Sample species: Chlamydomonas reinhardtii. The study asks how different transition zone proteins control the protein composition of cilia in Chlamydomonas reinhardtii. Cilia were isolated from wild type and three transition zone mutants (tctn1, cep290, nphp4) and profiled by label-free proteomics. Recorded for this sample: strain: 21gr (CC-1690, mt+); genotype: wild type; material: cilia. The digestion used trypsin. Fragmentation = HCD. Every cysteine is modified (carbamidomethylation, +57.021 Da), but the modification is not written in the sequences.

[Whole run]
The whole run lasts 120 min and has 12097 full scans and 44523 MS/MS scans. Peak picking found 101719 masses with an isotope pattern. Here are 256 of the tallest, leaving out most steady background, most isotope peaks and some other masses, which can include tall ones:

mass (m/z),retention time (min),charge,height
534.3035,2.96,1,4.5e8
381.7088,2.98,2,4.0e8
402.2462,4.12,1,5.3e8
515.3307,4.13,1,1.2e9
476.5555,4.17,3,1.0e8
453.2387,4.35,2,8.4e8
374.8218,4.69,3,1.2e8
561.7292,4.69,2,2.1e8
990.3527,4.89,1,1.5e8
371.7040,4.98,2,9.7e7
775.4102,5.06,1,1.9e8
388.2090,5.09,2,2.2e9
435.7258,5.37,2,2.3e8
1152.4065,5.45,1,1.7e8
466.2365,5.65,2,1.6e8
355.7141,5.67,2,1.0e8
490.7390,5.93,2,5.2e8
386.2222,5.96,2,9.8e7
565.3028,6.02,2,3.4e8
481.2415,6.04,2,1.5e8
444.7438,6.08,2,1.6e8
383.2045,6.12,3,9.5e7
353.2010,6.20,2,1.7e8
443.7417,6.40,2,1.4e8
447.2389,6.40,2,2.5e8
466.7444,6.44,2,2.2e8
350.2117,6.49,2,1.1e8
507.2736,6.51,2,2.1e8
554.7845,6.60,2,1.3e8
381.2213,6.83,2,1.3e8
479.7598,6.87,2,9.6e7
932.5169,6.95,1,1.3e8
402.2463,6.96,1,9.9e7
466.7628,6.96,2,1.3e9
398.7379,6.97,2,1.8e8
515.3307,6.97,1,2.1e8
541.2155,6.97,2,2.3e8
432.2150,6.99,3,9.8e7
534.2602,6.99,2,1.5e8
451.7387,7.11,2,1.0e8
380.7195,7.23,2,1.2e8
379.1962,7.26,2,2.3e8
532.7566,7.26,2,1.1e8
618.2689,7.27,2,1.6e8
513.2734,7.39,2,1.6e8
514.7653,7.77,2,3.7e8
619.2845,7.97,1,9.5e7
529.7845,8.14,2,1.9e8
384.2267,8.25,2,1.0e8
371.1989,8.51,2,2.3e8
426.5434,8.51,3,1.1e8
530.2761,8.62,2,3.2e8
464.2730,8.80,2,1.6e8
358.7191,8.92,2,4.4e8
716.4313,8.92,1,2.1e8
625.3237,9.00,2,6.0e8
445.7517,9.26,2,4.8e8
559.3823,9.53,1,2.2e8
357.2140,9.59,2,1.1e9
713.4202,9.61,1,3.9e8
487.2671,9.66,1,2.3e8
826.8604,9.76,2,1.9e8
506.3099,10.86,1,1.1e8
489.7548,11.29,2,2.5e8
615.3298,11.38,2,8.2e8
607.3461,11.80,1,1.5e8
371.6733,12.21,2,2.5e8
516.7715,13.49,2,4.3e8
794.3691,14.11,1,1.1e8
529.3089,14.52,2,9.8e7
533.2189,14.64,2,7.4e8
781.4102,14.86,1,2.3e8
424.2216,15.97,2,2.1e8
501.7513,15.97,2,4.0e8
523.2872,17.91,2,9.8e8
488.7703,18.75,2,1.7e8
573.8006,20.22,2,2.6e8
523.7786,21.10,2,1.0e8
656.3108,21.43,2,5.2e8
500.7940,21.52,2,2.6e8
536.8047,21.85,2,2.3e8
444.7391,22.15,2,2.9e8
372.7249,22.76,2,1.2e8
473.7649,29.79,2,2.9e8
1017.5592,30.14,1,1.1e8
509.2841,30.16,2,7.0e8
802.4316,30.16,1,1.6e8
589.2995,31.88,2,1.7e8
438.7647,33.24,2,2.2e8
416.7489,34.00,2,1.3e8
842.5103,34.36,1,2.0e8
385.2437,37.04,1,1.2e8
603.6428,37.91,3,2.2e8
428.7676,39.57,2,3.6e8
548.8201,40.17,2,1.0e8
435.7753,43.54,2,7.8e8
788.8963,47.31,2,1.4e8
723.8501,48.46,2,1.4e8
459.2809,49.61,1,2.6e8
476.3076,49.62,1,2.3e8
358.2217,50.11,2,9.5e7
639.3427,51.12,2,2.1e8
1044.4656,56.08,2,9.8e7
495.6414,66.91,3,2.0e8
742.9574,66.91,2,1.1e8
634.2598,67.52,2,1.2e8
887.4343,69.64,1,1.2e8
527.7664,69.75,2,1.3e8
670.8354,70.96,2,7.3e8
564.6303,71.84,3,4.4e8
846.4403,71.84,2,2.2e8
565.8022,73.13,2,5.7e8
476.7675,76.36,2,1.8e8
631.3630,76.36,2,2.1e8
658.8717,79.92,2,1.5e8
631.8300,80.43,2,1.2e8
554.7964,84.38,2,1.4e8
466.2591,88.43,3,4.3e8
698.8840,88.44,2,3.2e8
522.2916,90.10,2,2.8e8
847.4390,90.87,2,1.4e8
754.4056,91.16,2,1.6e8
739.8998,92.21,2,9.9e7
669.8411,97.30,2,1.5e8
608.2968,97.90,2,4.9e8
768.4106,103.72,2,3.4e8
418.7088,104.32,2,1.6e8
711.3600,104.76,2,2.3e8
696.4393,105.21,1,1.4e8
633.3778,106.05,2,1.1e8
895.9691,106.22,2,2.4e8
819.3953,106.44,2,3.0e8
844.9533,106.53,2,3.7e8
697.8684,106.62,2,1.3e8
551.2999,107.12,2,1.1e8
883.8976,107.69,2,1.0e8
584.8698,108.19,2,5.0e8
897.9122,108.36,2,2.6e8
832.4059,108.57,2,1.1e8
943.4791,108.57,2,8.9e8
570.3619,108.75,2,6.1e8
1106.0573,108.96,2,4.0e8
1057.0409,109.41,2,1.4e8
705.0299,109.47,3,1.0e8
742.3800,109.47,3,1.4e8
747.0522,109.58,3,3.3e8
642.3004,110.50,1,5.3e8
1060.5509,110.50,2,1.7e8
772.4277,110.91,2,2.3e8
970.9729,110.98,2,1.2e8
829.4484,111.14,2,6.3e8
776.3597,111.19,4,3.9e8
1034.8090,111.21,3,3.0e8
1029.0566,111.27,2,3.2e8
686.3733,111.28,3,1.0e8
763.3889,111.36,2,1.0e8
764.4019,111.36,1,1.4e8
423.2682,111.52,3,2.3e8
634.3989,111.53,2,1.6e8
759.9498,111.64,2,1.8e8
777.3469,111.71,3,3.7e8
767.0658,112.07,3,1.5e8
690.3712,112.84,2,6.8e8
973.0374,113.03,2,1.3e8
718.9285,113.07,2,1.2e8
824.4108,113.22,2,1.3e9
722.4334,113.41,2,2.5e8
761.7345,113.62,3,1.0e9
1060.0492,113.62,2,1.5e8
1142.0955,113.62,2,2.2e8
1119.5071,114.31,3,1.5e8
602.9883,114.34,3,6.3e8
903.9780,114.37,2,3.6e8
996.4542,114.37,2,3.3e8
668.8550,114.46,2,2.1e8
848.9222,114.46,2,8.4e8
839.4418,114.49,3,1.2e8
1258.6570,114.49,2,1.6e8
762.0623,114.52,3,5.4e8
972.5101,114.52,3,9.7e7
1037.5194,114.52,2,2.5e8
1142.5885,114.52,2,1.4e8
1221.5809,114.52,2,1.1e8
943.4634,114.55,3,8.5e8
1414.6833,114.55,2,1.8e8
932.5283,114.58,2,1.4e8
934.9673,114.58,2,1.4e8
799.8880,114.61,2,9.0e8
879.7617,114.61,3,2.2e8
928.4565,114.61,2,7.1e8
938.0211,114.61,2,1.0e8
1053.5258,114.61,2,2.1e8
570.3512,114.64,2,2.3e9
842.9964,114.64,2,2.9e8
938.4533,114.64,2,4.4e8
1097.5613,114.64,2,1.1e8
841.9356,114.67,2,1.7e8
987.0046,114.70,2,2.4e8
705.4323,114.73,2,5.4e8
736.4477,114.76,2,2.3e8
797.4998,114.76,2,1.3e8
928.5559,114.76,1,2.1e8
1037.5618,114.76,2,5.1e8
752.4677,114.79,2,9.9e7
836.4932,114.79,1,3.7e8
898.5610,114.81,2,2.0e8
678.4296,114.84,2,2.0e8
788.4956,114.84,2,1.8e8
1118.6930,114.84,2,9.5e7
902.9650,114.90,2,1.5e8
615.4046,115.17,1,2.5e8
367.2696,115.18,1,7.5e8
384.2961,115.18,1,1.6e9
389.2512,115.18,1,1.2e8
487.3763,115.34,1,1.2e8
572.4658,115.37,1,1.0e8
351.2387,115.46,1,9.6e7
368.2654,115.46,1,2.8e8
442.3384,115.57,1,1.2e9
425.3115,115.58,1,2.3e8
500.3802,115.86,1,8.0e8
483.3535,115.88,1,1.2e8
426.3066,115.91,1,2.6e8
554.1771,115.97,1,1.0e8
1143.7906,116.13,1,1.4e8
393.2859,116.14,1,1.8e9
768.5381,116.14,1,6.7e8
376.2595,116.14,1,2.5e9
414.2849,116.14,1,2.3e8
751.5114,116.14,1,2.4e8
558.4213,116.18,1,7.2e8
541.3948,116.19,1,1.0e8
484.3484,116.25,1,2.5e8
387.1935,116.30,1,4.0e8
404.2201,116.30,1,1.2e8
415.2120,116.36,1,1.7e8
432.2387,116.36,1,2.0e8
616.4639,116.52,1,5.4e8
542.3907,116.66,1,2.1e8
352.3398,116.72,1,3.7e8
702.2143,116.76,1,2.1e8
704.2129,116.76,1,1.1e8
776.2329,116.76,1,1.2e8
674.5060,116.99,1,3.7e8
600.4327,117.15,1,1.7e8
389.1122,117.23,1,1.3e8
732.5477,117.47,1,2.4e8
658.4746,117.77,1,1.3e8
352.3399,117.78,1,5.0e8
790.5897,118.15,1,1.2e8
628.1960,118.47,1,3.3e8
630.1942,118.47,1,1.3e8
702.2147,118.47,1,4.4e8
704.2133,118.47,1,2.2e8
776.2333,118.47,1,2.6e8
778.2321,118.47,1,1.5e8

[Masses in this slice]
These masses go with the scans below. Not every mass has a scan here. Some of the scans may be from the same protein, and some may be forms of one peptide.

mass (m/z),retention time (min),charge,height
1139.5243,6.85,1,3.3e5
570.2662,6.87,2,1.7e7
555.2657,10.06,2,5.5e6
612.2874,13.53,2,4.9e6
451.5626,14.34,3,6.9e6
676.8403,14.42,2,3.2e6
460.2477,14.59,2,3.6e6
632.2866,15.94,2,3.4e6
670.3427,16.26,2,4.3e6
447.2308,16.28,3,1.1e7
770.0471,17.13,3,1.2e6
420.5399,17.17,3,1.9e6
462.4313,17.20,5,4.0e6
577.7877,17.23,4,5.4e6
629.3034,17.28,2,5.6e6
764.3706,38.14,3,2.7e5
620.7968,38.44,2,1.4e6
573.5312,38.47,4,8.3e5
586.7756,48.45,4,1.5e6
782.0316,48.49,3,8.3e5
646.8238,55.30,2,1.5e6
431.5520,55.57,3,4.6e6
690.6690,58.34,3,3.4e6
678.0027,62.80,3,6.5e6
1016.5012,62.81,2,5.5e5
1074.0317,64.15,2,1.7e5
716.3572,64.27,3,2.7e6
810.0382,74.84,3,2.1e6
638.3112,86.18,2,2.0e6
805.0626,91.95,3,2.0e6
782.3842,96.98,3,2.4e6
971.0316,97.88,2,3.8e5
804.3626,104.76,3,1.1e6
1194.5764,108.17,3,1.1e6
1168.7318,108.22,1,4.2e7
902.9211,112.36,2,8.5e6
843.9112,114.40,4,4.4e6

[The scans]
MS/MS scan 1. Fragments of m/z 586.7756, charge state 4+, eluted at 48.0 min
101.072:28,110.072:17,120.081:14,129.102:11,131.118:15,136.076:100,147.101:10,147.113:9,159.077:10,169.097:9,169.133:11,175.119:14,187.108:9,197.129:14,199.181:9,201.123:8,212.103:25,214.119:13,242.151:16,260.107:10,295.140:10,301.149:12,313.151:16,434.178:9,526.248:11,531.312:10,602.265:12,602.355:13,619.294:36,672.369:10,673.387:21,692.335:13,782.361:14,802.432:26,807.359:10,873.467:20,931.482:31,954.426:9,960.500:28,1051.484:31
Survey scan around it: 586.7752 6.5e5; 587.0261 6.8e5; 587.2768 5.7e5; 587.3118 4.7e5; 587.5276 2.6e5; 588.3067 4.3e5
Match: QAHGGPAYQPNTAPFDGTSHYK
Match confidence: probable, 90%
Lower-ranked matches: none
Ions assigned: a1 (101.072) | H immonium (110.072) | F immonium (120.081) | y1-H2O (129.102) | Y immonium (136.076) | y1 (147.113) | int. GT (159.077) | int. PA (169.097) | int. PN (212.103) | int. PNT-H2O (295.140) | b7-H2O++ (301.149) | int. PNT (313.151) | b5-NH3 (434.178) | y9++ (526.248) | b7-NH3 (602.265) | b7 (619.294) | y6 (692.335) | b8 (782.361) | y7 (807.359) | y8 (954.426) | y9 (1051.484)

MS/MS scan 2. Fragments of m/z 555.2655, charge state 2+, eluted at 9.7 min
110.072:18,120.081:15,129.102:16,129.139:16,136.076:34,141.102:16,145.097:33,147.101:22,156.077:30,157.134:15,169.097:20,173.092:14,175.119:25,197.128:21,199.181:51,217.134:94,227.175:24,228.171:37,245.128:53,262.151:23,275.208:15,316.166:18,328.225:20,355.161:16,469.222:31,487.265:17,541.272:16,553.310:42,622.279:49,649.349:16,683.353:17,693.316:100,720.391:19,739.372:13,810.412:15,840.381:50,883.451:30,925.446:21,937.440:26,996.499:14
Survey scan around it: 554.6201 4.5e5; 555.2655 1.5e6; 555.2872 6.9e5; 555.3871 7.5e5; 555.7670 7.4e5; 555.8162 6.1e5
Match: TAPFAGSSESR
Match confidence: confident, 99%
Lower-ranked matches: none
Ions assigned: F immonium (120.081) | a2 (145.097) | b2 (173.092) | y1 (175.119) | y2 (262.151) | int. APF (316.166) | y9++ (469.222) | y6 (622.279) | y7 (693.316) | y8 (840.381) | y9 (937.440)

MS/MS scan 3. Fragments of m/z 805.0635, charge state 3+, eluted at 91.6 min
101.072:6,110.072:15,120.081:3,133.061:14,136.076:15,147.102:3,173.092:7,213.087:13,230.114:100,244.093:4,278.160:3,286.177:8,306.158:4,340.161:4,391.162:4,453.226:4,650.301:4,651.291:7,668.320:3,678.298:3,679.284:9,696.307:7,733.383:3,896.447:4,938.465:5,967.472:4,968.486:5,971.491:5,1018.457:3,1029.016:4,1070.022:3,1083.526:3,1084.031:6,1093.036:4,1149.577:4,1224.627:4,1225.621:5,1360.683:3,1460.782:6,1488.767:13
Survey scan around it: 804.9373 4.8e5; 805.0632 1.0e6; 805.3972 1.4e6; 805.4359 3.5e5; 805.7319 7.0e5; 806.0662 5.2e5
Match: QDFPAHPIEPRPPAPGGQYQPN
Match confidence: possible, 60%
Lower-ranked matches: none
Ions assigned: a1 (101.072) | H immonium (110.072) | F immonium (120.081) | y1 (133.061) | Y immonium (136.076) | y2-NH3 (213.087) | y2 (230.114) | b2 (244.093) | int. PAH (306.158) | y3-H2O (340.161) | b3 (391.162) | int. FPAH (453.226) | a6 (668.320) | b6-H2O (678.298) | b6-NH3 (679.284) | b6 (696.307) | b18-NH3++ (938.465) | b9-NH3 (1018.457) | b20-H2O++ (1083.526) | b20-NH3++ (1084.031)

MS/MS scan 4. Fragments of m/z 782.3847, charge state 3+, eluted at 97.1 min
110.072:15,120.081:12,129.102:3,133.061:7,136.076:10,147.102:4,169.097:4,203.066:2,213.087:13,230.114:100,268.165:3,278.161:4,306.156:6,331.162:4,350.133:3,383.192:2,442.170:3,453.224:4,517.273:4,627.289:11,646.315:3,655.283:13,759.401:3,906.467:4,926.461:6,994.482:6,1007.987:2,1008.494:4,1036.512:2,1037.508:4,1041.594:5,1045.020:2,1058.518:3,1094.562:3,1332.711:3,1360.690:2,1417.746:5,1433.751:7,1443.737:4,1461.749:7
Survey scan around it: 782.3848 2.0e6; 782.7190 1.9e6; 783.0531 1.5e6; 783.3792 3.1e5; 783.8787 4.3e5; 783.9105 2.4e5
Match: SDFPAHPIEPRPPAPGGQYTPN
Match confidence: probable, 90%
Lower-ranked matches: none
Ions assigned: H immonium (110.072) | F immonium (120.081) | y1 (133.061) | Y immonium (136.076) | int. PA (169.097) | b2 (203.066) | y2-NH3 (213.087) | y2 (230.114) | int. PAH (306.156) | y3 (331.162) | b3 (350.133) | int. FPAH (453.224) | a6 (627.289) | b6 (655.283) | b18++ (926.461) | b19++ (1007.987) | b19++ M+1 (1008.494) | b20++ (1058.518)

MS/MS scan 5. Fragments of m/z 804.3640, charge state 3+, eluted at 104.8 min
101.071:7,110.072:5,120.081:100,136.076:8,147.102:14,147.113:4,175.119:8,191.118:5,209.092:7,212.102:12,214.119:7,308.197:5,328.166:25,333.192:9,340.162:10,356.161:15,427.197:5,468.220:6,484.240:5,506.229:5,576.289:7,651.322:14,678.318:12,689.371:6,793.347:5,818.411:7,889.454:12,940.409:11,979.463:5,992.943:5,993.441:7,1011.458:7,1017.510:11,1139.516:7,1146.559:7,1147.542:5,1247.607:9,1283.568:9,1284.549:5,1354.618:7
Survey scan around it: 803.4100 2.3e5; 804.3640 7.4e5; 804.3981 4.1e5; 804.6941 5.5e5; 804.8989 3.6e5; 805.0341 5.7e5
Match: (-17.03)-QPFAPNQQYAGSGAAFDGHSSYK
Match confidence: confident, 99%
Lower-ranked matches: none
Ions assigned: Q immonium (101.071) | H immonium (110.072) | F immonium (120.081) | Y immonium (136.076) | y1 (147.113) | b2 (209.092) | int. PN (212.102) | a3 (328.166) | int. PNQ (340.162) | b3 (356.161) | b4 (427.197) | int. PNQQ (468.220) | y4 (484.240) | y9++ (506.229) | y6 (678.318) | y7 (793.347) | y8 (940.409) | y19++ (992.943) | y9-H2O (993.441) | y9 (1011.458) | y11 (1139.516) | y13 (1283.568)

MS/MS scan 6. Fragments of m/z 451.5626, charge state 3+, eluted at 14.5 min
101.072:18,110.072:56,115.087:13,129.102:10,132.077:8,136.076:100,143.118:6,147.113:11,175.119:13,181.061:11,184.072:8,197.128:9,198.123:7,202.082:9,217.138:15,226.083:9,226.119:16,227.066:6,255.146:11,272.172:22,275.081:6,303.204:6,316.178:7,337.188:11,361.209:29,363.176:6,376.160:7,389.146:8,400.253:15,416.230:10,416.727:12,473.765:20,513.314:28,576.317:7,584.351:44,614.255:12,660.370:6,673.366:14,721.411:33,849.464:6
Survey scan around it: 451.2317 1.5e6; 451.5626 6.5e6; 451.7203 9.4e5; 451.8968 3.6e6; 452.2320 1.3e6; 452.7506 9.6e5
Match: QDYPQHALQPR
Match confidence: confident, 99%
Lower-ranked matches: none
Ions assigned: a1 (101.072) | H immonium (110.072) | Y immonium (136.076) | y1 (175.119) | int. PQ-CO (198.123) | b2-H2O (226.083) | int. PQ (226.119) | b2-NH3 (227.066) | y2-NH3 (255.146) | y2 (272.172) | y8+++ (316.178) | y6++ (361.209) | int. PQH (363.176) | b6-H2O++ (376.160) | b3-H2O (389.146) | y7-NH3++ (416.727) | y8++ (473.765) | y4 (513.314) | y5 (584.351) | b5-H2O (614.255) | y6 (721.411) | y7 (849.464)

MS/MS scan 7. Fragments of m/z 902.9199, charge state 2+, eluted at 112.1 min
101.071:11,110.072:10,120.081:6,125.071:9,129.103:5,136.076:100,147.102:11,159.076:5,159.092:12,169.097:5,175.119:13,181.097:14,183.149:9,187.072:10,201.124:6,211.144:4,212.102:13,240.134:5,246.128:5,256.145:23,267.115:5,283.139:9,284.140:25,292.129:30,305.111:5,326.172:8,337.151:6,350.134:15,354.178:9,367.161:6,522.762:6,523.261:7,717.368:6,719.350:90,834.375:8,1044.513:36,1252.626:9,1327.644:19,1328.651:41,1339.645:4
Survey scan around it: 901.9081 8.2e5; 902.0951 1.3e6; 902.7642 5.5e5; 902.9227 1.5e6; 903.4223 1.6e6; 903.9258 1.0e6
Match: DAYQPWPIDPSTMQR
Match confidence: confident, 99%
Lower-ranked matches: none
Ions assigned: Q immonium (101.071) | Y immonium (136.076) | a2 (159.076) | W immonium (159.092) | y1 (175.119) | int. PI-CO (183.149) | b2 (187.072) | int. PI (211.144) | int. PW-CO (256.145) | int. PW (284.140) | int. YQ (292.129) | int. PID (326.172) | b3 (350.134) | y9++ (522.762) | y9++ M+1 (523.261) | y6 (719.350) | y7 (834.375) | y9 (1044.513) | y11 (1327.644)

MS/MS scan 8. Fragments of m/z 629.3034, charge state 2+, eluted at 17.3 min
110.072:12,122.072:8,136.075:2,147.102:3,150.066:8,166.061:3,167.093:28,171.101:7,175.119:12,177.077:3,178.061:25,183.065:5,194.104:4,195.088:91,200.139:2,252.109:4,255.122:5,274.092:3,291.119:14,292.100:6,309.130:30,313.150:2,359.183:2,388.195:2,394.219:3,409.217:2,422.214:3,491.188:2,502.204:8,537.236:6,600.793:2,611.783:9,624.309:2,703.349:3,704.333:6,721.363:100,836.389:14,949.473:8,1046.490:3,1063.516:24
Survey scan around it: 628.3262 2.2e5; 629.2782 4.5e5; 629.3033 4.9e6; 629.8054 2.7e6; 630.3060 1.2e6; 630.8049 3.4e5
Match: GHNIDPSQYAR
Match confidence: confident, 99%
Lower-ranked matches: none
Ions assigned: H immonium (110.072) | Y immonium (136.075) | a2 (167.093) | y1 (175.119) | b2-H2O (177.077) | b2 (195.088) | int. HN (252.109) | b3-H2O (291.119) | b3-NH3 (292.100) | b3 (309.130) | int. PSQ (313.150) | a4 (394.219) | y3 (409.217) | b4 (422.214) | b5 (537.236) | y10++ (600.793) | y5 (624.309) | y6-H2O (703.349) | y6-NH3 (704.333) | y6 (721.363) | y7 (836.389) | y8 (949.473) | y9-NH3 (1046.490) | y9 (1063.516)

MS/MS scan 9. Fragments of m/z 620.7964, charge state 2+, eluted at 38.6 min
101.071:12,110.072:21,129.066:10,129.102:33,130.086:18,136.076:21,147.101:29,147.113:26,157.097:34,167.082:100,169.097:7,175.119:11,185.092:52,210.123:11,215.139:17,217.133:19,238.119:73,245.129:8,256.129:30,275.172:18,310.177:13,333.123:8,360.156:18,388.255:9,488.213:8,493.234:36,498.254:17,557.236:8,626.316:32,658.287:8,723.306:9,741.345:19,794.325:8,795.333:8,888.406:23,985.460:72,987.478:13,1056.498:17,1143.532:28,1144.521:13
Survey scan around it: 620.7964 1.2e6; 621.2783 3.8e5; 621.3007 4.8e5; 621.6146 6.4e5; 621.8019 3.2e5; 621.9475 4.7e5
Match: PSAPFDGASTYK
Match confidence: confident, 99%
Lower-ranked matches: none
Ions assigned: int. GA-CO (101.071) | int. GA (129.066) | y1-H2O (129.102) | y1-NH3 (130.086) | Y immonium (136.076) | y1 (147.113) | a2 (157.097) | b2-H2O (167.082) | int. AP (169.097) | b2 (185.092) | int. PF-CO (217.133) | b3-H2O (238.119) | int. PF (245.129) | b3 (256.129) | y2 (310.177) | int. PFD (360.156) | int. PFDGA (488.213) | y9++ (493.234) | y4 (498.254) | y6 (626.316) | y7 (741.345) | y8 (888.406) | y9 (985.460) | y10 (1056.498) | y11 (1143.532)

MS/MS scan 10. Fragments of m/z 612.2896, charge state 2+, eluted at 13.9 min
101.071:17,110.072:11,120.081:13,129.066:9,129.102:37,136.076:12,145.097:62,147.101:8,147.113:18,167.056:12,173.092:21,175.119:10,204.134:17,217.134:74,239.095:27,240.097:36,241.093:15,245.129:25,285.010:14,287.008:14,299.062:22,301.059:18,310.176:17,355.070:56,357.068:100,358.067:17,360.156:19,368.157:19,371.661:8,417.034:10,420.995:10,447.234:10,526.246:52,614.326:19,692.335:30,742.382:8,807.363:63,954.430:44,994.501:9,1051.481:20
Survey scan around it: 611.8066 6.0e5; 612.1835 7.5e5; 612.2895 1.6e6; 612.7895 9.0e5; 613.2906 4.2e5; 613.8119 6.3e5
Against scan 1, the neutral mass is about 1120.51 Da lighter. The peaks in common include that scan's y1, y6, y7, y8, y9 and y9++.
Match: TAPFDGTSHYK
Match confidence: confident, 99%
Lower-ranked matches: none
Ions assigned: H immonium (110.072) | F immonium (120.081) | y1-H2O (129.102) | Y immonium (136.076) | a2 (145.097) | y1 (147.113) | b2 (173.092) | y2 (310.176) | int. PFD (360.156) | y3 (447.234) | y9++ (526.246) | y6 (692.335) | y7 (807.363) | y8 (954.430) | y9 (1051.481)

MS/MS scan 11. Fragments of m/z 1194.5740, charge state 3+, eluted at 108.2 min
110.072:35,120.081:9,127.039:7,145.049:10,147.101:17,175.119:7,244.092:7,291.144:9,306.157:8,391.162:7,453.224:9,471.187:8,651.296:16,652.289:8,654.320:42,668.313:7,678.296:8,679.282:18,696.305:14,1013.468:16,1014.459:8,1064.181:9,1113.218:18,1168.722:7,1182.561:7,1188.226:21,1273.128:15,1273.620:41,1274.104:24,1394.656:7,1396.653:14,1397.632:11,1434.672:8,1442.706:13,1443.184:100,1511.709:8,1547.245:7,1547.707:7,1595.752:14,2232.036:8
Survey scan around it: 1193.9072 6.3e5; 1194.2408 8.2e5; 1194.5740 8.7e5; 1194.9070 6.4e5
Match: QDFPAHPIEPRPPAPGGQ(+0.98)YQPNTAPFDGTSAYR picked at isotope +1
Match confidence: unlikely, 35%
Lower-ranked matches: QDFPAHPIEPRPPAPGGQYQ(+0.98)PNTAPFDGTSAYR picked at isotope +1, unlikely, 25%; QDFPAHPIEPRPPAPGGQYQPN(+0.98)TAPFDGTSAYR picked at isotope +1, unlikely, 25%
Ions assigned for the leading candidate: H immonium (110.072) | F immonium (120.081) | y1 (175.119) | b2 (244.092) | int. PAH (306.157) | b3 (391.162) | int. FPAH (453.224) | b4-NH3 (471.187) | y6 (654.320) | a6 (668.313) | b6-H2O (678.296) | b6-NH3 (679.282) | b6 (696.305) | y9 (1013.468) | y19++ (1014.459) | y30+++ (1064.181) | precursor-H2O+++ (1188.226) | y24++ (1273.620) | y26++ (1394.656) | y13 (1396.653) | y27-NH3++ (1434.672) | y27++ (1443.184) | y28++ (1511.709) | y29++ (1547.245) | y30++ (1595.752)

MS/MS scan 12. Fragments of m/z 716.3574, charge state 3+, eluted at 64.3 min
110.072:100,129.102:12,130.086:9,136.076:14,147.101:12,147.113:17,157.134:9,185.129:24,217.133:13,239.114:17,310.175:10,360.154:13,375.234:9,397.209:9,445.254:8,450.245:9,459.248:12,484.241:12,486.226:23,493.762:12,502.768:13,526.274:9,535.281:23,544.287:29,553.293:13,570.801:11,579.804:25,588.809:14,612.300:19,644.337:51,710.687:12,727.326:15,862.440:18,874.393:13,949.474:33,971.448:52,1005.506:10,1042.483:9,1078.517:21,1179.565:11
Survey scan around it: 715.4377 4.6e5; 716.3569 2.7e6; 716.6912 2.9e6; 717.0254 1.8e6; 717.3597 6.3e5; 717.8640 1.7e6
Match: HTGRPTGPLSTAPFDGASSYK
Match confidence: confident, 99%
Lower-ranked matches: none
Ions assigned: H immonium (110.072) | y1-H2O (129.102) | y1-NH3 (130.086) | Y immonium (136.076) | y1 (147.113) | b2 (239.114) | y2 (310.175) | int. PFD (360.154) | y3 (397.209) | b9-H2O++ (450.245) | b9++ (459.248) | y4 (484.241) | y9++ (486.226) | b10-H2O++ (493.762) | b10++ (502.768) | b11-H2O++ (544.287) | b11++ (553.293) | b12-H2O++ (579.804) | b12++ (588.809) | y6 (612.300) | precursor-NH3+++ (710.687) | y7 (727.326) | y8 (874.393) | y9 (971.448) | y20++ (1005.506) | y10 (1042.483)

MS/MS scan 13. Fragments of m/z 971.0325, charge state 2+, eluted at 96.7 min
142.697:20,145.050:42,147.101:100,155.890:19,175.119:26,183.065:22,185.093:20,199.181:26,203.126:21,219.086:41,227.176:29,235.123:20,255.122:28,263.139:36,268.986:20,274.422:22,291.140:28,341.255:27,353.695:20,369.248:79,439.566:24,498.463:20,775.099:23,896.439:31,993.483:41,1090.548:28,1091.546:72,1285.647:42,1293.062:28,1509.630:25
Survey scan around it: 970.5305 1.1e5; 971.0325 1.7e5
Match: no reliable match

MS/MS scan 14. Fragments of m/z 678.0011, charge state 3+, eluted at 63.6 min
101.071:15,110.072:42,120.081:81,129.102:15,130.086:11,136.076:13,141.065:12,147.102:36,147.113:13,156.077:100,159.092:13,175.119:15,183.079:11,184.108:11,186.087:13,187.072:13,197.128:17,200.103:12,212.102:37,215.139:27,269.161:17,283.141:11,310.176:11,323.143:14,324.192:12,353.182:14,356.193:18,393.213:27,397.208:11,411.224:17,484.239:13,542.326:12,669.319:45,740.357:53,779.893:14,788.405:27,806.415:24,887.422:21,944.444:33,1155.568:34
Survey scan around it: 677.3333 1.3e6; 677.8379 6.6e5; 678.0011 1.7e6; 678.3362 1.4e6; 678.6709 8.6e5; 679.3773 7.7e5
Match: EIQLHGQPNAGFAGQSSYK
Match confidence: confident, 99%
Lower-ranked matches: none
Ions assigned: Q immonium (101.071) | H immonium (110.072) | F immonium (120.081) | y1-H2O (129.102) | y1-NH3 (130.086) | Y immonium (136.076) | y1 (147.113) | int. PN-CO (184.108) | int. GQ (186.087) | int. PN (212.102) | a2 (215.139) | int. GQP (283.141) | y2 (310.176) | int. HGQ (323.143) | b3-H2O (353.182) | y3 (397.208) | y4 (484.239) | y6 (669.319) | y7 (740.357) | b7-H2O (788.405) | b7 (806.415) | y8 (887.422) | y9 (944.444)

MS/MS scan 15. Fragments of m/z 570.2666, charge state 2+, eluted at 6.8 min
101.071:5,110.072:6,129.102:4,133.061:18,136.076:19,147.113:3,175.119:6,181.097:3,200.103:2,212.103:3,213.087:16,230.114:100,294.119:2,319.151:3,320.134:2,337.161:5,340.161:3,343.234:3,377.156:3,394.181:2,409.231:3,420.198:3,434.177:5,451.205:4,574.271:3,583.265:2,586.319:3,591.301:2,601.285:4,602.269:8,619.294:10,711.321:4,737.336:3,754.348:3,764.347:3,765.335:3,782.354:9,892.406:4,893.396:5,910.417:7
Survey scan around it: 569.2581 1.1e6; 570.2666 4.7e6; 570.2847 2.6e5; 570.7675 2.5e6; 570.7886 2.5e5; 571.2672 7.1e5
Match: QAHGGPAYQPN
Match confidence: confident, 99%
Lower-ranked matches: none
Ions assigned: a1 (101.071) | H immonium (110.072) | y1 (133.061) | Y immonium (136.076) | b2 (200.103) | y2-H2O (212.103) | y2-NH3 (213.087) | y2 (230.114) | b3-H2O (319.151) | b3-NH3 (320.134) | b3 (337.161) | y3-H2O (340.161) | b4-NH3 (377.156) | b4 (394.181) | b5-NH3 (434.177) | b5 (451.205) | a7 (591.301) | b7-H2O (601.285) | b7-NH3 (602.269) | b7 (619.294) | b8-H2O (764.347) | b8-NH3 (765.335) | b8 (782.354) | b9-H2O (892.406) | b9-NH3 (893.396) | b9 (910.417)

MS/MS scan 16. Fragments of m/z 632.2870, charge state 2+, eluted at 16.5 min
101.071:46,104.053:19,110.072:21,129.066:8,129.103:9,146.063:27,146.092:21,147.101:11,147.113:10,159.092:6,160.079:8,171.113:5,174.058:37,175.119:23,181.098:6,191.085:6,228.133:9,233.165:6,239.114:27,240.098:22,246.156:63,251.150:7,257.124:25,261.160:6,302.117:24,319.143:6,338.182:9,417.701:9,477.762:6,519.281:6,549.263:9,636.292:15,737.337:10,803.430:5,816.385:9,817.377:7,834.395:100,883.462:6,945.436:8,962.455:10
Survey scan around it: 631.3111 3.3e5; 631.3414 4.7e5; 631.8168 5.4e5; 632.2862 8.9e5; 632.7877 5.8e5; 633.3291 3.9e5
Match: (+42.01)-MQQPTSSTDAR
Match confidence: confident, 99%
Lower-ranked matches: none
Ions assigned: Q immonium (101.071) | M immonium (104.053) | a1 (146.063) | b1 (174.058) | y1 (175.119) | y2 (246.156) | int. QQ (257.124) | b2 (302.117) | y8++ (417.701) | y5 (549.263) | y6 (636.292) | y7 (737.337) | y8-H2O (816.385) | y8 (834.395) | y9-NH3 (945.436) | y9 (962.455)

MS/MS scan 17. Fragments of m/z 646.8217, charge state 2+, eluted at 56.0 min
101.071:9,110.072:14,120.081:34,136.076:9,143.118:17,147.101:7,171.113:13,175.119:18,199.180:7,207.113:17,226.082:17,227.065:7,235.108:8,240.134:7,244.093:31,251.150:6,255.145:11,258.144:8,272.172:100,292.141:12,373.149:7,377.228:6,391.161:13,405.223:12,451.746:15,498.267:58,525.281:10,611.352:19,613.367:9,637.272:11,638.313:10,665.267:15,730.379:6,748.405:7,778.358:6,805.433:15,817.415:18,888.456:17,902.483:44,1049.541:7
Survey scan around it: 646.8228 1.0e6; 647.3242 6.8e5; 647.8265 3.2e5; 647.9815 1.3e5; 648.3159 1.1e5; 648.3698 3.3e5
Match: QDFPGHIPEPR
Match confidence: confident, 99%
Lower-ranked matches: none
Ions assigned: a1 (101.071) | H immonium (110.072) | F immonium (120.081) | y1 (175.119) | b2-H2O (226.082) | b2-NH3 (227.065) | b2 (244.093) | int. HI (251.150) | y2-NH3 (255.145) | y2 (272.172) | int. PGH (292.141) | b3-H2O (373.149) | b3 (391.161) | int. PGHI (405.223) | y8++ (451.746) | y4 (498.267) | y9++ (525.281) | y5 (611.352) | precursor-NH3++ (638.313) | b6-NH3 (665.267) | y6 (748.405) | b7-NH3 (778.358) | y7 (805.433) | y8 (902.483)
Further peaks fit a co-eluting peptide: GLSFASNTSGPVR, charge 2, m/z 646.84; its peaks: b2 (171.113) | b3 (258.144) | y7 (730.379) | y8 (817.415) | y9 (888.456)

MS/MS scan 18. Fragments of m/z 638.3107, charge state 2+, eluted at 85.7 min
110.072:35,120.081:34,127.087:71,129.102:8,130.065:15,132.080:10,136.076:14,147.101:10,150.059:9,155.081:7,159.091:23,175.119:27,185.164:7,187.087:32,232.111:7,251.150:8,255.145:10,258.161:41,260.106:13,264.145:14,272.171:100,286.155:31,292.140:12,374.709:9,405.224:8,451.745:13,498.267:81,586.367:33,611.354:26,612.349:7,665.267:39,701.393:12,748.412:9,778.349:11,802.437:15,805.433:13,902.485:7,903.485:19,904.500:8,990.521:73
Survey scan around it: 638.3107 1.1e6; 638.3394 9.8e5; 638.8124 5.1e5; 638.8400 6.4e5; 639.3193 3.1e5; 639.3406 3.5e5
Against scan 17, the neutral mass is about 17.02 Da lighter. The peaks in common include scan 17's y1, y2, y4, y5, y6, y7, y8 and y8++.
Match: (-17.03)-QDFPGHIPEPR
Match confidence: confident, 99%
Lower-ranked matches: none
Ions assigned: H immonium (110.072) | F immonium (120.081) | int. PG-CO (127.087) | int. PG (155.081) | y1 (175.119) | int. HI (251.150) | y2-NH3 (255.145) | y2 (272.171) | int. PGH (292.140) | y6++ (374.709) | int. PGHI (405.224) | y8++ (451.745) | y4 (498.267) | y5 (611.354) | b6 (665.267) | y6 (748.412) | b7 (778.349) | y7 (805.433) | y8 (902.485)
Further peaks fit a co-eluting peptide: VWSTTDGALLGR, charge 2, m/z 638.34; its peaks: b2 (286.155) | y6 (586.367) | y7 (701.393) | y8 (802.437) | y9 (903.485) | y10 (990.521)

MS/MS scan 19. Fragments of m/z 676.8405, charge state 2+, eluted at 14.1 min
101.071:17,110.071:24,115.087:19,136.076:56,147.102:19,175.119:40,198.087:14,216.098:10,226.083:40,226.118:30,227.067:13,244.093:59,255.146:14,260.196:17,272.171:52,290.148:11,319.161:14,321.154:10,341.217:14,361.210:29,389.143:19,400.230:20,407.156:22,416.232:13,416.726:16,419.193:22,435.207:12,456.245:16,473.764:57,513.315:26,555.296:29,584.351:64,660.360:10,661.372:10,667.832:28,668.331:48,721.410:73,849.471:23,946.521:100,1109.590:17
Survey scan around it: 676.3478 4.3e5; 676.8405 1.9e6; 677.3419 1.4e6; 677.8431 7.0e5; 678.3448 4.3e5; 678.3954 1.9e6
Same neutral mass as scan 6, in a different charge state and at about the same time. Recurring here: that scan's y1, y2, y4, y5, y6, y6++, y7 and y8++.
Match: QDYPQHALQPR
Match confidence: confident, 99%
Lower-ranked matches: none
Ions assigned: a1 (101.071) | H immonium (110.071) | Y immonium (136.076) | y1 (175.119) | a2 (216.098) | b2-H2O (226.083) | int. PQ (226.118) | b2-NH3 (227.067) | b2 (244.093) | y2-NH3 (255.146) | y2 (272.171) | y6++ (361.210) | b3-H2O (389.143) | y3 (400.230) | b3 (407.156) | y7-NH3++ (416.726) | y8++ (473.764) | y4 (513.315) | y9++ (555.296) | y5 (584.351) | precursor-H2O++ (667.832) | precursor-NH3++ (668.331) | y6 (721.410) | y7 (849.471) | y8 (946.521) | y9 (1109.590)

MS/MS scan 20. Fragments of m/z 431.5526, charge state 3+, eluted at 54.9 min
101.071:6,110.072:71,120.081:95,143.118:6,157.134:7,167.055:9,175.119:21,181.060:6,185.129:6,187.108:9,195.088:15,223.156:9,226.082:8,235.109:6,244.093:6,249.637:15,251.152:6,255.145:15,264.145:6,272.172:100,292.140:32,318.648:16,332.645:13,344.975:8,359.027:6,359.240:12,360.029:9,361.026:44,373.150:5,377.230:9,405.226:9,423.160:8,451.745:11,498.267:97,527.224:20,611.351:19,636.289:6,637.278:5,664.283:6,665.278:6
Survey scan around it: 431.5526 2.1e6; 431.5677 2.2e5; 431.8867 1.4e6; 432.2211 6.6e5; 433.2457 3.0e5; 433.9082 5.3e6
Same neutral mass as scan 17, in a different charge state. The peaks in common include that scan's b2, y1, y2, y4, y5 and y8++.
Match: QDFPGHIPEPR
Match confidence: confident, 99%
Lower-ranked matches: none
Ions assigned: a1 (101.071) | H immonium (110.072) | F immonium (120.081) | y1 (175.119) | int. GH (195.088) | int. HI-CO (223.156) | b2-H2O (226.082) | b2 (244.093) | y4++ (249.637) | int. HI (251.152) | y2-NH3 (255.145) | y2 (272.172) | int. PGH (292.140) | b6-H2O++ (332.645) | b3-H2O (373.150) | int. PGHI (405.226) | y8++ (451.745) | y4 (498.267) | b5-H2O (527.224) | y5 (611.351) | b6-H2O (664.283)

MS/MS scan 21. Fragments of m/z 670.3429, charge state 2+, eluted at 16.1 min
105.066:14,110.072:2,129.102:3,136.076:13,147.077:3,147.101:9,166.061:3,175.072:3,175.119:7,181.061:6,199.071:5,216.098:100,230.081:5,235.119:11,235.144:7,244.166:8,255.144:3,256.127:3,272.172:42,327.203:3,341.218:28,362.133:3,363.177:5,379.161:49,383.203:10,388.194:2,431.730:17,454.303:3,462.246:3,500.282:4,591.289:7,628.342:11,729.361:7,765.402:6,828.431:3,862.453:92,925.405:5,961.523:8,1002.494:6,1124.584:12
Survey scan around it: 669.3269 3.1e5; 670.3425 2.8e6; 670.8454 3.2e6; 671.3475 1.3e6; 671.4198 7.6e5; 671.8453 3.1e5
Match: SQYVPHQVEPR
Match confidence: confident, 99%
Lower-ranked matches: none
Ions assigned: H immonium (110.072) | Y immonium (136.076) | y1 (175.119) | b2-NH3 (199.071) | b2 (216.098) | int. PH (235.119) | y2-NH3 (255.144) | y2 (272.172) | b3-NH3 (362.133) | int. PHQ (363.177) | b3 (379.161) | y6++ (383.203) | y7++ (431.730) | int. VPHQ (462.246) | y4 (500.282) | int. PHQVE (591.289) | y5 (628.342) | y6 (765.402) | y7 (862.453) | y8 (961.523) | y9 (1124.584)

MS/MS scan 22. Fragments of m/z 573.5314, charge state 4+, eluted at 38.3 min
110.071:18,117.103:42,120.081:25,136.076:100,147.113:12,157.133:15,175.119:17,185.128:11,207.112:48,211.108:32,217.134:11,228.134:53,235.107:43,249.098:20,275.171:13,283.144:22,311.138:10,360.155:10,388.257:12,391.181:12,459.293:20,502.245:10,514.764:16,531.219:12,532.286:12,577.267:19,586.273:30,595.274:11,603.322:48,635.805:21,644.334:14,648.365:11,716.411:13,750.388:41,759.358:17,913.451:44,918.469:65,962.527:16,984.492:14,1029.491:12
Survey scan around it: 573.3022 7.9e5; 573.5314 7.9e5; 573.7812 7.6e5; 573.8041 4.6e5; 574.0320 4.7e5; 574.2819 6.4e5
Match: (-17.03)-QHAGPVHAPHSSVPFDGTTTHK
Match confidence: probable, 90%
Lower-ranked matches: none
Ions assigned: H immonium (110.071) | F immonium (120.081) | y1 (147.113) | b2 (249.098) | y9++ (502.245) | b12-H2O++ (586.273) | b12++ (595.274) | b13-H2O++ (635.805) | y6 (644.334) | y7 (759.358)
Further peaks fit a co-eluting peptide: YAYFANTAAR, charge 2, m/z 574.28; its peaks: y1 (175.119) | b2 (235.107) | y5 (532.286) | y6 (603.322) | y7 (750.388) | y8 (913.451) | y9 (984.492)

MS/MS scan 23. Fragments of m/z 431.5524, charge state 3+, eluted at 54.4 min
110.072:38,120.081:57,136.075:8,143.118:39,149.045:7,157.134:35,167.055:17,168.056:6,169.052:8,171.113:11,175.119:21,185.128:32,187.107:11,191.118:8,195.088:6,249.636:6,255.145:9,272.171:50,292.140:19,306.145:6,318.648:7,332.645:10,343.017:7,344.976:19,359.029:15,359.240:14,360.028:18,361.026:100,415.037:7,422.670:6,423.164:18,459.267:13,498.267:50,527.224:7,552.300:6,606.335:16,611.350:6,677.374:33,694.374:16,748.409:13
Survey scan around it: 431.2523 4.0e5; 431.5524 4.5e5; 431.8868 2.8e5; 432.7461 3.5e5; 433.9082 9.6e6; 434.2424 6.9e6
Same precursor as scan 20. Shared peaks include scan 20's y1, y2, y4, y4++ and y5.
Match: QDFPGHIPEPR
Match confidence: confident, 99%
Lower-ranked matches: none
Ions assigned: H immonium (110.072) | F immonium (120.081) | y1 (175.119) | y4++ (249.636) | y2-NH3 (255.145) | y2 (272.171) | int. PGH (292.140) | b6-H2O++ (332.645) | y4 (498.267) | b5-H2O (527.224) | y5 (611.350) | y6 (748.409)

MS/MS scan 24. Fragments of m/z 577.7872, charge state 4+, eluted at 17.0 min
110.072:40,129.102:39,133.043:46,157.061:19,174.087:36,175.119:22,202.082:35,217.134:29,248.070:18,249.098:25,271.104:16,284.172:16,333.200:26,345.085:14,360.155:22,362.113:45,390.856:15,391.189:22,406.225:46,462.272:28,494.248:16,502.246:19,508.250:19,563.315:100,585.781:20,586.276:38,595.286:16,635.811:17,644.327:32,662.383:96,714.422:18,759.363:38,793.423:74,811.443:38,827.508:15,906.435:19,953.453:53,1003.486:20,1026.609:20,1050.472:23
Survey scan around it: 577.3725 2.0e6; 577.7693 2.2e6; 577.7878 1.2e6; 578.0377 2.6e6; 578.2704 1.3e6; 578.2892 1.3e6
Against scan 22, the neutral mass is about 17.02 Da heavier. The peaks in common include scan 22's y6, y7 and y9++.
Match: QHAGPVHAPHSSVPFDGTTTHK
Match confidence: probable, 90%
Lower-ranked matches: none
Ions assigned: H immonium (110.072) | y1-H2O (129.102) | b2-NH3 (249.098) | y2 (284.172) | int. PFD (360.155) | b8-NH3++ (391.189) | y9++ (502.246) | b10-NH3++ (508.250) | y11++ (595.286) | y6 (644.327) | y7 (759.363) | y8 (906.435) | b19-H2O++ (953.453) | y9 (1003.486)
Further peaks fit a co-eluting peptide: NSCMVTSVTR, charge 2, m/z 577.77; its peaks: y1 (175.119) | b2 (202.082) | b3 (362.113) | y5 (563.315) | y6 (662.383) | y7 (793.423)

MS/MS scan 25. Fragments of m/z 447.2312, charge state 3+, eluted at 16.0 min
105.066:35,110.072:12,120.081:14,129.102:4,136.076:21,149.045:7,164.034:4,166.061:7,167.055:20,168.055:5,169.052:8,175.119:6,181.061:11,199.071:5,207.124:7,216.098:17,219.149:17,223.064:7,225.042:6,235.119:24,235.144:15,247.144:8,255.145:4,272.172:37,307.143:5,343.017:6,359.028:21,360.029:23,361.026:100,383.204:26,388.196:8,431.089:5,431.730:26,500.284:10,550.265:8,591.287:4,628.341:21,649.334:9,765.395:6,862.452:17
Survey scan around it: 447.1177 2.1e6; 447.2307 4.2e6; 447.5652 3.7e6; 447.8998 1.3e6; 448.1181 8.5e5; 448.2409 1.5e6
Same neutral mass as scan 21, at another charge and at about the same time. Recurring here: that scan's y1, y2, y4, y5, y6, y6++, y7 and y7++.
Match: SQYVPHQVEPR
Match confidence: confident, 99%
Lower-ranked matches: none
Ions assigned: H immonium (110.072) | Y immonium (136.076) | y1 (175.119) | b2-NH3 (199.071) | b2 (216.098) | y2-NH3 (255.145) | y2 (272.172) | y6++ (383.204) | y7++ (431.730) | y4 (500.284) | int. PHQVE (591.287) | y5 (628.341) | y6 (765.395) | y7 (862.452)

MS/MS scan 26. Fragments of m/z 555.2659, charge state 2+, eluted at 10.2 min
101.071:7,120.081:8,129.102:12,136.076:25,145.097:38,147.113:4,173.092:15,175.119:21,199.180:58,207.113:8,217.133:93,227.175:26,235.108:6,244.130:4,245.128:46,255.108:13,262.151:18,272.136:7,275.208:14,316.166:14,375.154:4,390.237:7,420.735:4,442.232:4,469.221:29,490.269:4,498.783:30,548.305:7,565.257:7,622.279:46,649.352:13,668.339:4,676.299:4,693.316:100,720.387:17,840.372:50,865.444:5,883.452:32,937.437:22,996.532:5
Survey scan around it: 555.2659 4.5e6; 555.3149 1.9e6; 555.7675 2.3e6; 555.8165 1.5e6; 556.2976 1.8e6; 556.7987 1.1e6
The same precursor as scan 2. The peaks in common include that scan's b2, y1, y2, y6, y7, y9 and y9++.
Match: TAPFAGSSESR
Match confidence: confident, 99%
Lower-ranked matches: none
Ions assigned: F immonium (120.081) | a2 (145.097) | b2 (173.092) | y1 (175.119) | int. PF-CO (217.133) | int. PF (245.128) | y2 (262.151) | int. APF (316.166) | y9++ (469.221) | y5 (565.257) | y6 (622.279) | y7 (693.316) | y9 (937.437)

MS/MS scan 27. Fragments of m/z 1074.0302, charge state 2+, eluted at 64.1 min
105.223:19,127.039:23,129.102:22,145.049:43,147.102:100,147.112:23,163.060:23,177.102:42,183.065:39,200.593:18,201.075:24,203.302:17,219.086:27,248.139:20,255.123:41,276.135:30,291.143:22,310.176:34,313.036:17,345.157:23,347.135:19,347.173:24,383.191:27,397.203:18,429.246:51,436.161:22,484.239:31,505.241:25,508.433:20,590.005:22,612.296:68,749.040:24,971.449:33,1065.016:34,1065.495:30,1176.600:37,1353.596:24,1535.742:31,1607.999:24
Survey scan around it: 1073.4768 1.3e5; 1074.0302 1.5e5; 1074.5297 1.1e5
The same neutral mass as scan 12, at another charge and at about the same time. Shared peaks include that scan's y1, y2, y3, y4, y6 and y9.
Match: HTGRPTGPLSTAPFDGASSYK
Match confidence: probable, 90%
Lower-ranked matches: none
Ions assigned: y1-H2O (129.102) | y1 (147.112) | y2 (310.176) | y3 (397.203) | y4 (484.239) | y6 (612.296) | y9 (971.449) | precursor-H2O++ (1065.016) | precursor-NH3++ (1065.495) | b12 (1176.600) | b15 (1535.742)

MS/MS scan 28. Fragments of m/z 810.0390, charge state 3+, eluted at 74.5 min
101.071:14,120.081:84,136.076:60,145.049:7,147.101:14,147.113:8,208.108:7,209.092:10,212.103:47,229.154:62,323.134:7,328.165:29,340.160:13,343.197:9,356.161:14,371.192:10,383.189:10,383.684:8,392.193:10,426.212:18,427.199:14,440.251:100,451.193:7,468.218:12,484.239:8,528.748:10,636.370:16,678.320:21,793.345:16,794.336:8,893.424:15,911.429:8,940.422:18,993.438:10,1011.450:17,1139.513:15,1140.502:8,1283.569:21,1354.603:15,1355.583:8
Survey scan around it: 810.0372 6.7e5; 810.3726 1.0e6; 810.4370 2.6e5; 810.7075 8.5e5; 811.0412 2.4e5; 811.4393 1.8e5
Against scan 5, the neutral mass is about 17.03 Da heavier. Recurring here: that scan's y1, y4, y6, y7, y8, y9, y11 and y13.
Match: QPFAPNQQYAGSGAAFDGHSSYK
Match confidence: probable, 90%
Lower-ranked matches: none
Ions assigned: a1 (101.071) | F immonium (120.081) | Y immonium (136.076) | y1 (147.113) | b2-H2O (208.108) | b2-NH3 (209.092) | int. PN (212.103) | int. PNQ (340.160) | b3-NH3 (356.161) | b4-H2O (426.212) | b4-NH3 (427.199) | int. PNQQ (468.218) | y4 (484.239) | y6 (678.320) | y7 (793.345) | b8-H2O (893.424) | b8 (911.429) | y8 (940.422) | y9-H2O (993.438) | y9 (1011.450) | y11 (1139.513) | y13 (1283.569) | y14 (1354.603)

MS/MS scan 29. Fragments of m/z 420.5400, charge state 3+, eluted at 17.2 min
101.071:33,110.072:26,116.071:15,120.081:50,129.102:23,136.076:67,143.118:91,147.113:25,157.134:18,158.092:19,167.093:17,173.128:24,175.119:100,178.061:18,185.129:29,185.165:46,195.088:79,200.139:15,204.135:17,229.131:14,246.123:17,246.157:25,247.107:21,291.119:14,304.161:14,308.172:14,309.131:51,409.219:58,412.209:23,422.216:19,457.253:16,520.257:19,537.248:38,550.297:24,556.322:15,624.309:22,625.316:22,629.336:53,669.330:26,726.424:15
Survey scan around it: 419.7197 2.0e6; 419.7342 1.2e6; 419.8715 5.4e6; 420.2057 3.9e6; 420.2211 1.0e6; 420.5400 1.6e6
Match: GHNIDPSQYAR picked at isotope +2
Match confidence: confident, 99%
Lower-ranked matches: none
Ions assigned: Q immonium (101.071) | H immonium (110.072) | Y immonium (136.076) | y1-NH3 (158.092) | a2 (167.093) | y1 (175.119) | b2 (195.088) | y2-NH3 (229.131) | y2 (246.157) | b3-H2O (291.119) | b3 (309.131) | y3 (409.219) | b4 (422.216) | y4-NH3 (520.257) | b5 (537.248) | y5 (624.309) | y5 M+1 (625.316)

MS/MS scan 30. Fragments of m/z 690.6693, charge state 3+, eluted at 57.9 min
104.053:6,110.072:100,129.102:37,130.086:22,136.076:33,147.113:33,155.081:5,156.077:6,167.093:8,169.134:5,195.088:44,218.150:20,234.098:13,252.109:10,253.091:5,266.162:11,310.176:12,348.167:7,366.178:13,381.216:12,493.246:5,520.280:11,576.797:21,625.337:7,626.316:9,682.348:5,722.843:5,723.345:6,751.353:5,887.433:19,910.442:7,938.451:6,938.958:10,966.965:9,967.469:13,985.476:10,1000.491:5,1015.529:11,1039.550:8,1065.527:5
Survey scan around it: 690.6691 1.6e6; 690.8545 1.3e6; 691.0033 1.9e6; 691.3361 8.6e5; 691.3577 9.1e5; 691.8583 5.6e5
Relative to scan 9, this peptide measures about 829.41 Da heavier. The peaks in common include scan 9's y1, y2 and y6.
Match: HGGPPPMRPSAPFDGASTYK
Match confidence: probable, 90%
Lower-ranked matches: none
Ions assigned: M immonium (104.053) | H immonium (110.072) | y1-H2O (129.102) | y1-NH3 (130.086) | Y immonium (136.076) | y1 (147.113) | int. GP (155.081) | a2 (167.093) | b2 (195.088) | b3-H2O (234.098) | b3 (252.109) | y2 (310.176) | y6 (626.316) | b14++ (722.843) | b14++ M+1 (723.345) | b15++ (751.353) | b9-NH3 (910.442) | y18++ (938.451) | y18++ M+1 (938.958) | y19++ (966.965) | y19++ M+1 (967.469)
Further peaks fit a co-eluting peptide: LDHKFDLMYAK, charge 2, m/z 690.85; its peaks: y2 (218.150) | b3 (366.178) | y3 (381.216) | y5 (625.337) | y7 (887.433) | b8 (1000.491) | y8 (1015.529)

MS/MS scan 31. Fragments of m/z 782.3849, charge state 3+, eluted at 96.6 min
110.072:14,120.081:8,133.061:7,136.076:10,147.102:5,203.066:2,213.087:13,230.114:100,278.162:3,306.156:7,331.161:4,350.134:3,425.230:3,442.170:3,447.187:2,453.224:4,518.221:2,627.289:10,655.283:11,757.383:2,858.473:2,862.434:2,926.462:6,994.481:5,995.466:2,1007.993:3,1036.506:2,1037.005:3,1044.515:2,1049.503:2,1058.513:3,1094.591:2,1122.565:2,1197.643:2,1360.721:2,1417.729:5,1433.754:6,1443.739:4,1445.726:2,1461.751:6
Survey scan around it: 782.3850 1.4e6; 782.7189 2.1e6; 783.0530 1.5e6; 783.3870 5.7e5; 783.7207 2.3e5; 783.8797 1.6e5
Same precursor as scan 4. The peaks in common include that scan's b3, b6, b18++, b19++, b20++, y1, y2 and y3.
Match: SDFPAHPIEPRPPAPGGQYTPN
Match confidence: confident, 99%
Lower-ranked matches: none
Ions assigned: H immonium (110.072) | F immonium (120.081) | y1 (133.061) | Y immonium (136.076) | b2 (203.066) | y2-NH3 (213.087) | y2 (230.114) | int. PAH (306.156) | y3 (331.161) | b3 (350.134) | b4 (447.187) | int. FPAH (453.224) | b5 (518.221) | a6 (627.289) | b6 (655.283) | b17++ (862.434) | b18++ (926.462) | b19++ (1007.993) | b20-H2O++ (1049.503) | b20++ (1058.513)

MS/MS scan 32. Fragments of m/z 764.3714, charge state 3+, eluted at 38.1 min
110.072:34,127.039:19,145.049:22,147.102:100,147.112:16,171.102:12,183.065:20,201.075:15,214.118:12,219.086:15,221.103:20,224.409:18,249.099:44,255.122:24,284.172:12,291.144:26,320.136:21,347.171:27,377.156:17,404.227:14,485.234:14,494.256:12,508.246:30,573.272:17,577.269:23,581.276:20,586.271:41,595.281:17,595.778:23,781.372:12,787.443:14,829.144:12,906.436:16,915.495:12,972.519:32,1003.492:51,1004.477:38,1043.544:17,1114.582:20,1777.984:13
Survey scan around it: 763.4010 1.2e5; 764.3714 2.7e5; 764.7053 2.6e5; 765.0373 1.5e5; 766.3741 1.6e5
The same neutral mass as scan 22, at another charge and at about the same time. Shared peaks include scan 22's b2, b12++ and y1.
Match: (-17.03)-QHAGPVHAPHSSVPFDGTTTHK
Match confidence: confident, 99%
Lower-ranked matches: none
Ions assigned: H immonium (110.072) | y1 (147.112) | a2 (221.103) | b2 (249.099) | y2 (284.172) | b3 (320.136) | b4 (377.156) | b10++ (508.246) | b6 (573.272) | b12-H2O++ (586.271) | b12++ (595.281) | b12++ M+1 (595.778) | b8 (781.372) | y8 (906.436) | y9 (1003.492) | b20++ (1004.477)

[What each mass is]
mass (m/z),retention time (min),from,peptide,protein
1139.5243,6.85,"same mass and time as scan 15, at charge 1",QAHGGPAYQPN,Uncharacterized protein (A0A2K3CXE3)
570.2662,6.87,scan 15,QAHGGPAYQPN,Uncharacterized protein (A0A2K3CXE3)
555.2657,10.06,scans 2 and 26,TAPFAGSSESR,Uncharacterized protein (A0A2K3CXE3)
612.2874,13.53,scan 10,TAPFDGTSHYK,Uncharacterized protein (A0A2K3CXE3)
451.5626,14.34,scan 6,QDYPQHALQPR,Uncharacterized protein (A0A2K3CXE3)
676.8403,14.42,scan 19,QDYPQHALQPR,Uncharacterized protein (A0A2K3CXE3)
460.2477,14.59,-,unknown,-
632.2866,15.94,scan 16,(+42.01)-MQQPTSSTDAR,Uncharacterized protein (A0A2K3CXE3)
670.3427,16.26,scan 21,SQYVPHQVEPR,Uncharacterized protein (A0A2K3CXE3)
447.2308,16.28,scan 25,SQYVPHQVEPR,Uncharacterized protein (A0A2K3CXE3)
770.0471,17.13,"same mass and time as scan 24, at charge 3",QHAGPVHAPHSSVPFDGTTTHK,Uncharacterized protein (A0A2K3CXE3)
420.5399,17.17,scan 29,GHNIDPSQYAR picked at isotope +2,Uncharacterized protein (A0A2K3CXE3)
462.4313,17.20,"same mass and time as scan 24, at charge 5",QHAGPVHAPHSSVPFDGTTTHK,Uncharacterized protein (A0A2K3CXE3)
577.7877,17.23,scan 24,QHAGPVHAPHSSVPFDGTTTHK,Uncharacterized protein (A0A2K3CXE3)
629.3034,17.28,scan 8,GHNIDPSQYAR,Uncharacterized protein (A0A2K3CXE3)
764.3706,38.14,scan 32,(-17.03)-QHAGPVHAPHSSVPFDGTTTHK,Uncharacterized protein (A0A2K3CXE3)
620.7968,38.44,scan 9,PSAPFDGASTYK,Uncharacterized protein (A0A2K3CXE3)
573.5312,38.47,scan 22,(-17.03)-QHAGPVHAPHSSVPFDGTTTHK,Uncharacterized protein (A0A2K3CXE3)
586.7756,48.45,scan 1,QAHGGPAYQPNTAPFDGTSHYK,Uncharacterized protein (A0A2K3CXE3)
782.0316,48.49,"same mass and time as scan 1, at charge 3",QAHGGPAYQPNTAPFDGTSHYK,Uncharacterized protein (A0A2K3CXE3)
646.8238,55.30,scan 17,QDFPGHIPEPR,Uncharacterized protein (A0A2K3CXE3)
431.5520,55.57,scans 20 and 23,QDFPGHIPEPR,Uncharacterized protein (A0A2K3CXE3)
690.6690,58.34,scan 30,HGGPPPMRPSAPFDGASTYK,Uncharacterized protein (A0A2K3CXE3)
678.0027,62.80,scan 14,EIQLHGQPNAGFAGQSSYK,Uncharacterized protein (A0A2K3CXE3)
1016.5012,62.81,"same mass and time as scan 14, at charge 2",EIQLHGQPNAGFAGQSSYK,Uncharacterized protein (A0A2K3CXE3)
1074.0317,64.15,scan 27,HTGRPTGPLSTAPFDGASSYK,Uncharacterized protein (A0A2K3CXE3)
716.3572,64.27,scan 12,HTGRPTGPLSTAPFDGASSYK,Uncharacterized protein (A0A2K3CXE3)
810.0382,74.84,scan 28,QPFAPNQQYAGSGAAFDGHSSYK,Uncharacterized protein (A0A2K3CXE3)
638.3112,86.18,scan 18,(-17.03)-QDFPGHIPEPR,Uncharacterized protein (A0A2K3CXE3)
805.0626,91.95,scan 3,QDFPAHPIEPRPPAPGGQYQPN (uncertain),"Uncharacterized protein (A0A2K3CXE3), if the peptide is right"
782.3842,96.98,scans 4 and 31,SDFPAHPIEPRPPAPGGQYTPN,Uncharacterized protein (A0A2K3CXE3)
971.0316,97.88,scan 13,unknown,-
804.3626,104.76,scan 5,(-17.03)-QPFAPNQQYAGSGAAFDGHSSYK,Uncharacterized protein (A0A2K3CXE3)
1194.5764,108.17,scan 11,QDFPAHPIEPRPPAPGGQ(+0.98)YQPNTAPFDGTSAYR picked at isotope +1 (uncertain),Uncharacterized protein (A0A2K3CXE3)
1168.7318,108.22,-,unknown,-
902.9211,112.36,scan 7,DAYQPWPIDPSTMQR,Uncharacterized protein (A0A2K3CXE3)
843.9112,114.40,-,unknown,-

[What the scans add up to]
- Scans 1, 2, 4, 5, 6, 7, 8, 9, 10, 11, 12, 14, 15, 16, 17, 18, 19, 20, 21, 22, 23, 24, 25, 26, 27, 28, 29, 30, 31 and 32: 18 peptides of Uncharacterized protein (CHLRE_14g613550v5, A0A2K3CXE3). These scans cover residues 1-11, 18-103 and 108-273 of its 288 residues. Scan 3 may belong here too.